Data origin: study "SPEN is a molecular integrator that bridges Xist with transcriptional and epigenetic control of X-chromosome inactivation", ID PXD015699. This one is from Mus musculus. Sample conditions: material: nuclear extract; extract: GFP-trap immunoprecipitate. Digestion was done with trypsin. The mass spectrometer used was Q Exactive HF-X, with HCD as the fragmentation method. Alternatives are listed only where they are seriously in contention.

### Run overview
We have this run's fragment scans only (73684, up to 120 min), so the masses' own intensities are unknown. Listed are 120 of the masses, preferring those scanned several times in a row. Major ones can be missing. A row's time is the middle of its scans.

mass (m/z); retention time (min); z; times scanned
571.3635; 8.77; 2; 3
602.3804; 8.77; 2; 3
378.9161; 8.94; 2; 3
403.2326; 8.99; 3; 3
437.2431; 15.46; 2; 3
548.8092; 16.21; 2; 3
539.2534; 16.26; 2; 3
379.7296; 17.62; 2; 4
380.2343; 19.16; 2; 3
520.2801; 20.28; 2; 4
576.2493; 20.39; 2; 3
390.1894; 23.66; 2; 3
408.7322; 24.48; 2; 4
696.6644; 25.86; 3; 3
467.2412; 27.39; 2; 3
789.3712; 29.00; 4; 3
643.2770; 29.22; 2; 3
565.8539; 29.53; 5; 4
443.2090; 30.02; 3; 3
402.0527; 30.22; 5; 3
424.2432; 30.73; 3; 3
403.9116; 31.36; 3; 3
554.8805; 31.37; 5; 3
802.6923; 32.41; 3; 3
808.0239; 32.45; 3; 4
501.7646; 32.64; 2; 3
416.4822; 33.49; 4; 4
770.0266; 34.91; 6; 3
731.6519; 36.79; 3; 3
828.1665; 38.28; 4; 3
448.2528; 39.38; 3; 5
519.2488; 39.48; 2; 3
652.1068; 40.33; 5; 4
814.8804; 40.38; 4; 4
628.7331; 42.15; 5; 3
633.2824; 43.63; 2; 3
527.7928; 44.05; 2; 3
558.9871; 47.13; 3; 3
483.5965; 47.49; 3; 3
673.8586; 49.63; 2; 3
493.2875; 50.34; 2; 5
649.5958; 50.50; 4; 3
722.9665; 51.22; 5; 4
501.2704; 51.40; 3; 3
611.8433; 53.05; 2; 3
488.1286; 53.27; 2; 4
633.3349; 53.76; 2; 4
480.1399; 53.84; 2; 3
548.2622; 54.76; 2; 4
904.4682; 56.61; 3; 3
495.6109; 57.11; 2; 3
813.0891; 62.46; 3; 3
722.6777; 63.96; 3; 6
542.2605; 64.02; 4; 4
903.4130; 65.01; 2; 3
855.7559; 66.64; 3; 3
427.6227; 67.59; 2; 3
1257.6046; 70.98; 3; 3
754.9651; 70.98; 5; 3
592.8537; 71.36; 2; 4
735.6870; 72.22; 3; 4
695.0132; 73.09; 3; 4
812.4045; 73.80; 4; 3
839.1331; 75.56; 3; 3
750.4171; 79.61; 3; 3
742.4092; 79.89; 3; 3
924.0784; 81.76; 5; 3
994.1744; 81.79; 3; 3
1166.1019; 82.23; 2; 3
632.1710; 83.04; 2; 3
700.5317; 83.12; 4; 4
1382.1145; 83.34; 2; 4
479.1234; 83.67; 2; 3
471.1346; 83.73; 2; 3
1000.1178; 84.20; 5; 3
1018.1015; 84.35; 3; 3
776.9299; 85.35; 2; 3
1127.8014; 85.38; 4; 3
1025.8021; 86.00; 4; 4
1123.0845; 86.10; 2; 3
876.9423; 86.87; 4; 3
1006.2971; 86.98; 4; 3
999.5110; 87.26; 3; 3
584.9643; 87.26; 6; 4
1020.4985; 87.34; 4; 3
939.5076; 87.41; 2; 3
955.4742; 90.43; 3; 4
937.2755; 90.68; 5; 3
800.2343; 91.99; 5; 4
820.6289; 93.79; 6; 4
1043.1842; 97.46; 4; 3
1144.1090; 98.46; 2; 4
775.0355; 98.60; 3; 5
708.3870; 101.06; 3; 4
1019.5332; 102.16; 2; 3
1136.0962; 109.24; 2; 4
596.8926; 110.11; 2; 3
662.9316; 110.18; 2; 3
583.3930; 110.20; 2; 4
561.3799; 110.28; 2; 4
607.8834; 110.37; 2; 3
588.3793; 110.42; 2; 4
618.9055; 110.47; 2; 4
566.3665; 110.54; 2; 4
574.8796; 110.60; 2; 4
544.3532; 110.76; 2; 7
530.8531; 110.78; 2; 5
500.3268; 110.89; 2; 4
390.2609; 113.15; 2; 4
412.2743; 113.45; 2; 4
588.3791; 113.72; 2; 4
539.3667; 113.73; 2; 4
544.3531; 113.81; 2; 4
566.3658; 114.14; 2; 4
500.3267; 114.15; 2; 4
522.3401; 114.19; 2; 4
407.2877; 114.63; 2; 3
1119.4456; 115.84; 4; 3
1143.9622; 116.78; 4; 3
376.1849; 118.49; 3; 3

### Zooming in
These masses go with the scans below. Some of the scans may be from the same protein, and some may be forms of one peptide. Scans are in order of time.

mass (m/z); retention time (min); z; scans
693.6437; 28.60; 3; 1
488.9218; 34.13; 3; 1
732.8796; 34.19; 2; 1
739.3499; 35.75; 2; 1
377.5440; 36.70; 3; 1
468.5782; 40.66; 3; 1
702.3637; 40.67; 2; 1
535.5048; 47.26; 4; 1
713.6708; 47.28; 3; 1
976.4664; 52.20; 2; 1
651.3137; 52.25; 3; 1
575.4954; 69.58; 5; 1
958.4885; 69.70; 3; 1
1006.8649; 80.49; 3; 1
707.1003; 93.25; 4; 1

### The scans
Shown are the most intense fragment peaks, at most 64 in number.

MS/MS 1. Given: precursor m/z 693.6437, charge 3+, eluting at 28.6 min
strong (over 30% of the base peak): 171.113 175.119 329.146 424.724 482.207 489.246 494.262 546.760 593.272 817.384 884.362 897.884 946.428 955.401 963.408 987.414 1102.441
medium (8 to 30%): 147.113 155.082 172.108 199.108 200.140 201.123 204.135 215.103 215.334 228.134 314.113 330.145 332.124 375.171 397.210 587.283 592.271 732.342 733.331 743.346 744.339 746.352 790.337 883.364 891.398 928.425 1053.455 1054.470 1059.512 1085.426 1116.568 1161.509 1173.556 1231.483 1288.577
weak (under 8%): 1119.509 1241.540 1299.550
First choice: QRNTNEEDDEVREAMSR
Est. probability: 99%
From: Double-strand break repair protein MRE11 (Mre11, Q61216)
Assignments: 175.119 is y1, 593.272 is y5, 424.724 is y7++, 489.246 is y8++, 546.760 is y9++, 790.337 is y13++, 897.884 is y15++, 743.346 is b6, 987.414 is b8, 1102.441 is b9, 1231.483 is b10, 732.342 is y6-NH3
Looks chimeric with: VDNLEADHPSYK/2 at m/z 694.33, with 147.113 is y1, 215.103 is b2, 329.146 is b3, 397.210 is y3, 494.262 is y4, 746.352 is y6, 817.384 is y7, 946.428 is y8, 1059.512 is y9, 1173.556 is y10, 1241.540 is b11, 1288.577 is y11

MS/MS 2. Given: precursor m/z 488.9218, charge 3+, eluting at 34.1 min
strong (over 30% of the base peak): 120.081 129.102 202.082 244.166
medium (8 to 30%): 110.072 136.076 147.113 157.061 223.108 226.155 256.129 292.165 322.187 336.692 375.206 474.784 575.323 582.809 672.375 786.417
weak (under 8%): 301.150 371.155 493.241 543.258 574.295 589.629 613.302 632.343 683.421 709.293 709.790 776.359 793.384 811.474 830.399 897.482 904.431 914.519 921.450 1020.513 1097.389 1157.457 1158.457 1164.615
First choice: SNVSYKNPSLMPK
Est. probability: 99%
From: FACT complex subunit SPT16 (Supt16h, Q920B9)
Assignments: 147.113 is y1, 244.166 is y2, 375.206 is y3, 575.323 is y5, 672.375 is y6, 336.692 is y6++, 786.417 is y7, 914.519 is y8, 1164.615 is y10, 582.809 is y10++, 632.343 is y11++, 202.082 is b2, 301.150 is b3, 793.384 is b7, 129.102 is y1-H2O, 226.155 is y2-H2O, 897.482 is y8-NH3, 574.295 is y10-NH3++, 371.155 is b4-NH3, 776.359 is b7-NH3, 292.165 is internal YK, 493.241 is internal SYKN, 136.076 is Y immonium

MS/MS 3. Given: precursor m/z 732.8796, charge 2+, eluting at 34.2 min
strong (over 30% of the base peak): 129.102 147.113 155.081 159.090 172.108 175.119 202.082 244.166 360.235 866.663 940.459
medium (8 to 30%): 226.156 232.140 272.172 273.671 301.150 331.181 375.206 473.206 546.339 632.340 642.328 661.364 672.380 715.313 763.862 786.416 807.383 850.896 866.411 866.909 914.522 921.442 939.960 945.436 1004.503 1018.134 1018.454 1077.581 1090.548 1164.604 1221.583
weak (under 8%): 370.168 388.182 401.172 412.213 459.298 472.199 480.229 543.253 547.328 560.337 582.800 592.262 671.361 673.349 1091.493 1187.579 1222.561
The same neutral mass as scan 2, at another charge and at about the same time. Shared peaks include that scan's y1, y2, y3, y6, y7, y8, y10 and y11++.
First choice: SNVSYKNPSLMPK
Est. probability: 99%
From: FACT complex subunit SPT16 (Supt16h, Q920B9)
Assignments: 147.113 is y1, 244.166 is y2, 375.206 is y3, 672.380 is y6, 786.416 is y7, 914.522 is y8, 1077.581 is y9, 1164.604 is y10, 632.340 is y11++, 202.082 is b2, 301.150 is b3, 388.182 is b4, 1090.548 is b10, 1221.583 is b11, 129.102 is y1-H2O, 226.156 is y2-H2O, 370.168 is b4-H2O, 480.229 is b9-H2O++

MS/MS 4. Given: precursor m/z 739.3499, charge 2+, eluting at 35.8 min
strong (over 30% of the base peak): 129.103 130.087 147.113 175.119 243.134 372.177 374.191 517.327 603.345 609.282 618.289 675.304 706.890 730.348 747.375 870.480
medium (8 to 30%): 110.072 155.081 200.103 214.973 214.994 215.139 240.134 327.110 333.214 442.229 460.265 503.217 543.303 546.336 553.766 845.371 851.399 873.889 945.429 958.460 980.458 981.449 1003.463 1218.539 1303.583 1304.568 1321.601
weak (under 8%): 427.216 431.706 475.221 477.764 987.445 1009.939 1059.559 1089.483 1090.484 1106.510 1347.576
First choice: IEEMLDSAERER
Est. probability: 99%
From: Double-strand break repair protein MRE11 (Mre11, Q61216)
Assignments: 175.119 is y1, 460.265 is y3, 747.375 is y6, 374.191 is y6++, 431.706 is y7++, 553.766 is y9++, 618.289 is y10++, 243.134 is b2, 372.177 is b3, 503.217 is b4, 1303.583 is b11, 845.371 is y7-NH3, 958.460 is y8-NH3, 1218.539 is y10-NH3, 609.282 is y10-H2O++, 1347.576 is y11-NH3, 215.139 is a2, 475.221 is a4, 730.348 is parent-H2O++

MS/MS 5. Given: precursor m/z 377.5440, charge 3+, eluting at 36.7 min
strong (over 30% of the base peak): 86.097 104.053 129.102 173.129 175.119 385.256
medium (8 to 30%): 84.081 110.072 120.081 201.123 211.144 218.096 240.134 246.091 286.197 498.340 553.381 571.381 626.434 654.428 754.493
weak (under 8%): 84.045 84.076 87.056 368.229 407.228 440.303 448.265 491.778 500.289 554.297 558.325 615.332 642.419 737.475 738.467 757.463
First choice: MNMQKLPLR
Est. probability: 99%
From: Double-strand break repair protein MRE11 (Mre11, Q61216)
Assignments: 175.119 is y1, 385.256 is y3, 498.340 is y4, 626.434 is y5, 754.493 is y6, 500.289 is y8++, 246.091 is b2, 368.229 is y3-NH3, 491.778 is y8-NH3++, 218.096 is a2, 211.144 is internal LP, 84.045 is Q-NH3 immonium, 84.081 is K-NH3 immonium, 86.097 is L/I immonium, 87.056 is N immonium, 104.053 is M immonium

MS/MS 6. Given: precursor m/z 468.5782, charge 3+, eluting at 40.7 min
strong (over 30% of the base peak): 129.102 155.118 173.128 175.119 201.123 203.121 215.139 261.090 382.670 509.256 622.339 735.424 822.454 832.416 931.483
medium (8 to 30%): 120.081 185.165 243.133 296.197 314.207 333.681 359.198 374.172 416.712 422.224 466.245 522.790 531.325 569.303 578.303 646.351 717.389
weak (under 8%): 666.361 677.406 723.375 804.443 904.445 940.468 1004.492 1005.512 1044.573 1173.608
First choice: VMEIVDADEKVR
Est. probability: 99%
From: FACT complex subunit SPT16 (Supt16h, Q920B9)
Assignments: 175.119 is y1, 531.325 is y4, 646.351 is y5, 717.389 is y6, 359.198 is y6++, 832.416 is y7, 416.712 is y7++, 931.483 is y8, 466.245 is y8++, 1044.573 is y9, 522.790 is y9++, 1173.608 is y10, 578.303 is y10-H2O++, 203.121 is a2, 374.172 is internal MEI

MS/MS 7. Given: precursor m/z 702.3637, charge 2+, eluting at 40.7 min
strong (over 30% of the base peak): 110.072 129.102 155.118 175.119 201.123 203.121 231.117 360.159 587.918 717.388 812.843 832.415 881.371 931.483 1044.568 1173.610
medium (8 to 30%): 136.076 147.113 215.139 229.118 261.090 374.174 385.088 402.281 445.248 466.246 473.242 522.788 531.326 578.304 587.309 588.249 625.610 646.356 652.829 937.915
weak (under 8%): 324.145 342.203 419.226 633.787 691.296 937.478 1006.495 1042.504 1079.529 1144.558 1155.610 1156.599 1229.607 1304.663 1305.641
The same neutral mass as scan 6, in a different charge state and at about the same time. Shared peaks include that scan's y5, y6, y7, y8, y8++, y9, y9++ and y10.
First choice: VMEIVDADEKVR
Est. probability: 99%
From: FACT complex subunit SPT16 (Supt16h, Q920B9)
Assignments: 175.119 is y1, 402.281 is y3, 531.326 is y4, 646.356 is y5, 717.388 is y6, 832.415 is y7, 931.483 is y8, 466.246 is y8++, 1044.568 is y9, 522.788 is y9++, 1173.610 is y10, 587.309 is y10++, 1304.663 is y11, 652.829 is y11++, 231.117 is b2, 360.159 is b3, 473.242 is b4, 1229.607 is b11, 1155.610 is y10-H2O, 578.304 is y10-H2O++, 203.121 is a2, 445.248 is a4, 261.090 is internal ME, 342.203 is internal EIV, 374.174 is internal MEI

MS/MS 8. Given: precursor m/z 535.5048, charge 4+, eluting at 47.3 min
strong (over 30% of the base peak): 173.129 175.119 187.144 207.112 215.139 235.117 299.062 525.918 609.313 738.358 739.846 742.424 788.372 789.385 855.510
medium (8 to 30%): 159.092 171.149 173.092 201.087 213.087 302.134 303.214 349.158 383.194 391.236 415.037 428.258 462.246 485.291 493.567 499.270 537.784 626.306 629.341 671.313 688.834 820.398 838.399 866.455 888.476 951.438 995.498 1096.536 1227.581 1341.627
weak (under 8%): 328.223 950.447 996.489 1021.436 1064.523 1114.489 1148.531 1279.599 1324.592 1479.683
First choice: YAETVPHNMTEKEFWTR
Est. probability: 99%
From: General transcription factor IIH subunit 1 (Gtf2h1, Q9DBA9)
Assignments: 175.119 is y1, 462.246 is y3, 609.313 is y4, 738.358 is y5, 866.455 is y6, 995.498 is y7, 1096.536 is y8, 1227.581 is y9, 1341.627 is y10, 671.313 is y10++, 739.846 is y11++, 493.567 is y11+++, 788.372 is y12++, 525.918 is y12+++, 1324.592 is y10-NH3, 207.112 is a2, 302.134 is internal AET, 159.092 is W immonium

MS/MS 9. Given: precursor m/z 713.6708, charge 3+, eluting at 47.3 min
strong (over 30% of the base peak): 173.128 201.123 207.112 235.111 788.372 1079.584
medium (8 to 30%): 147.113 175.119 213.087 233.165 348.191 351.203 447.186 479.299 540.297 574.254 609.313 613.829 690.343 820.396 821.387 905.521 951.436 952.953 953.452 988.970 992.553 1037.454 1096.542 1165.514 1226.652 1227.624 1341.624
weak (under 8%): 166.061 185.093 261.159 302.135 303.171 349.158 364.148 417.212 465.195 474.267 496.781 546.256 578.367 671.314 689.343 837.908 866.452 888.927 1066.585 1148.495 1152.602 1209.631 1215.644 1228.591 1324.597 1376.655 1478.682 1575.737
Same neutral mass as scan 8, in a different charge state and at about the same time. The peaks in common include scan 8's y1, y4, y6, y8, y10, y10++ and y12++.
First choice: YAETVPHNMTEKEFWTR
Est. probability: 99%
From: General transcription factor IIH subunit 1 (Gtf2h1, Q9DBA9)
Assignments: 175.119 is y1, 609.313 is y4, 866.452 is y6, 1096.542 is y8, 1341.624 is y10, 671.314 is y10++, 1478.682 is y11, 1575.737 is y12, 788.372 is y12++, 837.908 is y13++, 952.953 is y15++, 235.111 is b2, 364.148 is b3, 465.195 is b4, 1324.597 is y10-NH3, 447.186 is b4-H2O, 546.256 is b5-H2O, 207.112 is a2, 302.135 is internal AET, 953.452 is y15++ M+1
Looks chimeric with: SLFSSNGGVVKGFK/2 at m/z 713.89, with 147.113 is y1, 201.123 is b2, 348.191 is b3, 351.203 is y3, 479.299 is y4, 578.367 is y5, 905.521 is y9, 992.553 is y10, 1079.584 is y11, 1226.652 is y12

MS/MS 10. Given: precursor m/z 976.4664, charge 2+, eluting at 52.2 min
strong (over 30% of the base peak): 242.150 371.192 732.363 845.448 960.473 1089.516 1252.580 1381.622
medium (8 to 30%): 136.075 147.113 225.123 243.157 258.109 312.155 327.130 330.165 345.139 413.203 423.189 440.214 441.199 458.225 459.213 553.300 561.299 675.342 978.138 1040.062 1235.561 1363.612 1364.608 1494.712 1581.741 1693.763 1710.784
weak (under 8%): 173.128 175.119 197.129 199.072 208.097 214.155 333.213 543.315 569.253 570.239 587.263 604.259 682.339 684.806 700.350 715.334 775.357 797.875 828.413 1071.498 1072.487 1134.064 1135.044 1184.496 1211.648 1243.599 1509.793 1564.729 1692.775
First choice: LQESIEYEDLGNNNSVK
Est. probability: 99%
From: General transcription factor IIH subunit 1 (Gtf2h1, Q9DBA9)
Assignments: 147.113 is y1, 333.213 is y3, 561.299 is y5, 675.342 is y6, 732.363 is y7, 845.448 is y8, 960.473 is y9, 1089.516 is y10, 1252.580 is y11, 1381.622 is y12, 1494.712 is y13, 1581.741 is y14, 1710.784 is y15, 242.150 is b2, 371.192 is b3, 458.225 is b4, 700.350 is b6, 715.334 is y7-NH3, 828.413 is y8-NH3, 1071.498 is y10-H2O, 1072.487 is y10-NH3, 1235.561 is y11-NH3, 1363.612 is y12-H2O, 1692.775 is y15-H2O, 1693.763 is y15-NH3, 225.123 is b2-NH3, 440.214 is b4-H2O, 441.199 is b4-NH3, 553.300 is b5-H2O, 682.339 is b6-H2O, 214.155 is a2, 258.109 is internal QE, 312.155 is internal ESI-H2O, 327.130 is internal QES-H2O, 330.165 is internal ESI, 345.139 is internal QES, 136.075 is Y immonium, 1364.608 is y12-H2O M+1

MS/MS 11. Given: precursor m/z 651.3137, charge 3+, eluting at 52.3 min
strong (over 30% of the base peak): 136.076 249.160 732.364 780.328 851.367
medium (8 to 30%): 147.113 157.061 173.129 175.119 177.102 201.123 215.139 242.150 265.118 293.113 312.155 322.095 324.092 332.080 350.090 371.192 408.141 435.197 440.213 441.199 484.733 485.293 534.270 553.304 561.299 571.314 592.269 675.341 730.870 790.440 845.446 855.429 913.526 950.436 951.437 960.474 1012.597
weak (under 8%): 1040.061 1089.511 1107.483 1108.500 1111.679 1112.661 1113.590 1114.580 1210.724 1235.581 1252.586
The same neutral mass as scan 10, at another charge and at about the same time. Shared peaks include scan 10's y1, y5, y6, y7, y8, y9, y10 and y11.
First choice: LQESIEYEDLGNNNSVK
Est. probability: 99%
From: General transcription factor IIH subunit 1 (Gtf2h1, Q9DBA9)
Assignments: 147.113 is y1, 561.299 is y5, 675.341 is y6, 732.364 is y7, 845.446 is y8, 960.474 is y9, 1089.511 is y10, 1252.586 is y11, 242.150 is b2, 371.192 is b3, 571.314 is b5, 1107.483 is b9, 440.213 is b4-H2O, 441.199 is b4-NH3, 173.129 is internal SI-CO, 201.123 is internal SI, 265.118 is internal EY-CO, 293.113 is internal EY, 408.141 is internal YED, 136.076 is Y immonium

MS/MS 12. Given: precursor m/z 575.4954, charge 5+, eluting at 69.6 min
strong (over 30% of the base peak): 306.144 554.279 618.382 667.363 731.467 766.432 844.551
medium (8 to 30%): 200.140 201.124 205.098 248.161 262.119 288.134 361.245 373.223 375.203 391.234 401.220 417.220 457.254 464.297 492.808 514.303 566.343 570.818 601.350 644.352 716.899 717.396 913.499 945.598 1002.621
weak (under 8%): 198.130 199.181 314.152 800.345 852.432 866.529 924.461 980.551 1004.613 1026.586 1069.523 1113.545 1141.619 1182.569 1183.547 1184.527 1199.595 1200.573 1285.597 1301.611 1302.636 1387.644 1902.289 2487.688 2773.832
First choice: VTMLRPKEDENSWFNLFVIHQNR
Est. probability: 99%
From: Double-strand break repair protein MRE11 (Mre11, Q61216)
Assignments: 417.220 is y3, 554.279 is y4, 667.363 is y5, 766.432 is y6, 913.499 is y7, 457.254 is y7++, 1026.586 is y8, 570.818 is y9++, 644.352 is y10++, 201.124 is b2, 601.350 is b5, 375.203 is y6-NH3++, 314.152 is b3-H2O
Looks chimeric with: FGTLLSAVITK/2 at m/z 575.35, with 205.098 is b2, 248.161 is y2, 306.144 is b3, 361.245 is y3, 618.382 is y6, 731.467 is y7, 844.551 is y8, 945.598 is y9, 1002.621 is y10

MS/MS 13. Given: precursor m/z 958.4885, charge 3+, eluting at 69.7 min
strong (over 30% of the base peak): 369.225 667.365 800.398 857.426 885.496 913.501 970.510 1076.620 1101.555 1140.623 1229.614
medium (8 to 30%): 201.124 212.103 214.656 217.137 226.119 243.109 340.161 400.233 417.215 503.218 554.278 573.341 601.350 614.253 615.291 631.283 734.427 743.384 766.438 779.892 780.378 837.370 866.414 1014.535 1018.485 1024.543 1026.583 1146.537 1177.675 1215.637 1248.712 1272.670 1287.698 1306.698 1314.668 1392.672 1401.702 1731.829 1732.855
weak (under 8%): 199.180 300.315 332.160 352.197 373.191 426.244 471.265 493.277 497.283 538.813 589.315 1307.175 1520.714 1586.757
The same neutral mass as scan 12, in a different charge state and at about the same time. Recurring here: that scan's b2, b5, y3, y4, y5, y6, y7 and y8.
First choice: VTMLRPKEDENSWFNLFVIHQNR
Est. probability: 99%
From: Double-strand break repair protein MRE11 (Mre11, Q61216)
Assignments: 417.215 is y3, 554.278 is y4, 667.365 is y5, 766.438 is y6, 913.501 is y7, 1026.583 is y8, 1140.623 is y9, 1287.698 is y10, 201.124 is b2, 332.160 is b3, 601.350 is b5, 1586.757 is b13
Looks chimeric with: HELLLGAAGAGPGAGPQQATPGALLQAGPPR/3 at m/z 958.52, with 369.225 is y3, 426.244 is y4, 493.277 is b4, 497.283 is y5, 1076.620 is y11, 1177.675 is y12, 1248.712 is y13, 1272.670 is b15

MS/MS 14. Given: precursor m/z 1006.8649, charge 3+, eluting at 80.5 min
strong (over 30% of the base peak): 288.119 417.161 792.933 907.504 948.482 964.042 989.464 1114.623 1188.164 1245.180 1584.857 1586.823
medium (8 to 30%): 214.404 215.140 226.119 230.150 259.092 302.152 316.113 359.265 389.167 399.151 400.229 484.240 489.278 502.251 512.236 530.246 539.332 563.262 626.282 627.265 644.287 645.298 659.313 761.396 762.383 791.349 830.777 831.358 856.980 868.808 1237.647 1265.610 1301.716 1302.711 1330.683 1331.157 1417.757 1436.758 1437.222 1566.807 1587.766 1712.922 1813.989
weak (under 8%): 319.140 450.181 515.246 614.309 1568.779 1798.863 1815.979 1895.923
First choice: TGEEINFGMLITKPASEGATLRVEDLVK
Est. probability: 90%
From: Double-strand break repair protein MRE11 (Mre11, Q61216)
Assignments: 359.265 is y3, 1584.857 is y15, 792.933 is y15++, 856.980 is y16++, 1813.989 is y17, 907.504 is y17++, 964.042 is y18++, 1114.623 is y21++, 1188.164 is y22++, 1245.180 is y23++, 1301.716 is y24++, 288.119 is b3, 417.161 is b4, 530.246 is b5, 644.287 is b6, 791.349 is b7, 1330.683 is b25++, 1436.758 is b27++, 399.151 is b4-H2O, 512.236 is b5-H2O, 626.282 is b6-H2O, 627.265 is b6-NH3, 831.358 is b8-NH3, 389.167 is a4, 502.251 is a5, 215.140 is internal IT, 230.150 is internal TK, 259.092 is internal EE, 302.152 is internal GML, 316.113 is internal GEE, 319.140 is internal NFG, 450.181 is internal NFGM

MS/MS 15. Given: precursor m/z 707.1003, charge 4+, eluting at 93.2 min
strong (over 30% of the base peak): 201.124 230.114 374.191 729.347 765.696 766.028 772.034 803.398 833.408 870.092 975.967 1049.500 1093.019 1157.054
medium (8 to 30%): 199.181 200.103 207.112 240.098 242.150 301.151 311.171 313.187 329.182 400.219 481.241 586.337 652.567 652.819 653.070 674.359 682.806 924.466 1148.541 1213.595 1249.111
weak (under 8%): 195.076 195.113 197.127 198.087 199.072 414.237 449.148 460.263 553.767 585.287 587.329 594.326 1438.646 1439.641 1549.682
Against scan 4, the neutral mass is about 1347.69 Da heavier. The peaks in common include that scan's y3, y6++ and y9++.
First choice: VTQAIQSFCLEKIEEMLDSAERER
Est. probability: 99%
From: Double-strand break repair protein MRE11 (Mre11, Q61216)
Assignments: 460.263 is y3, 374.191 is y6++, 553.767 is y9++, 682.806 is y11++, 803.398 is y13++, 924.466 is y15++, 975.967 is y16++, 1049.500 is y17++, 1093.019 is y18++, 1157.054 is y19++, 1213.595 is y20++, 1249.111 is y21++, 201.124 is b2, 329.182 is b3, 400.219 is b4, 1148.541 is y19-NH3++, 311.171 is b3-H2O, 200.103 is internal QA, 230.114 is internal TQ, 242.150 is internal IQ, 301.151 is internal TQA, 313.187 is internal QAI, 414.237 is internal TQAI

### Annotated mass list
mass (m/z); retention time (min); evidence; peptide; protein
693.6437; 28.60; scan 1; QRNTNEEDDEVREAMSR; Mre11
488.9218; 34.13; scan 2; SNVSYKNPSLMPK; Supt16h
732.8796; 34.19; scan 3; SNVSYKNPSLMPK; Supt16h
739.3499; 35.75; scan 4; IEEMLDSAERER; Mre11
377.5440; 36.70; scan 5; MNMQKLPLR; Mre11
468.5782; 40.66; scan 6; VMEIVDADEKVR; Supt16h
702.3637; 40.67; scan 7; VMEIVDADEKVR; Supt16h
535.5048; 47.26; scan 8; YAETVPHNMTEKEFWTR; Gtf2h1
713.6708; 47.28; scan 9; YAETVPHNMTEKEFWTR; Gtf2h1
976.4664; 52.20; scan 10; LQESIEYEDLGNNNSVK; Gtf2h1
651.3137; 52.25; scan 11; LQESIEYEDLGNNNSVK; Gtf2h1
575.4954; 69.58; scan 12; VTMLRPKEDENSWFNLFVIHQNR; Mre11
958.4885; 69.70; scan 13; VTMLRPKEDENSWFNLFVIHQNR; Mre11
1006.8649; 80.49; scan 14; TGEEINFGMLITKPASEGATLRVEDLVK; Mre11
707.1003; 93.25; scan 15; VTQAIQSFCLEKIEEMLDSAERER; Mre11

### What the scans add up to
- Scans 1, 4, 5, 12, 13, 14 and 15: 6 peptides of Double-strand break repair protein MRE11 (Mre11, Q61216). These scans cover residues 198-220, 294-302, 328-351, 408-435 and 510-526 of its 706 residues.
- Scans 2, 3, 6 and 7: 2 peptides of FACT complex subunit SPT16 (Supt16h, Q920B9). These scans cover residues 202-213 and 508-520 of its 1047 residues.
- Scans 8, 9, 10 and 11: 2 peptides of General transcription factor IIH subunit 1 (Gtf2h1, Q9DBA9). These scans cover residues 206-222 and 353-369 of its 547 residues.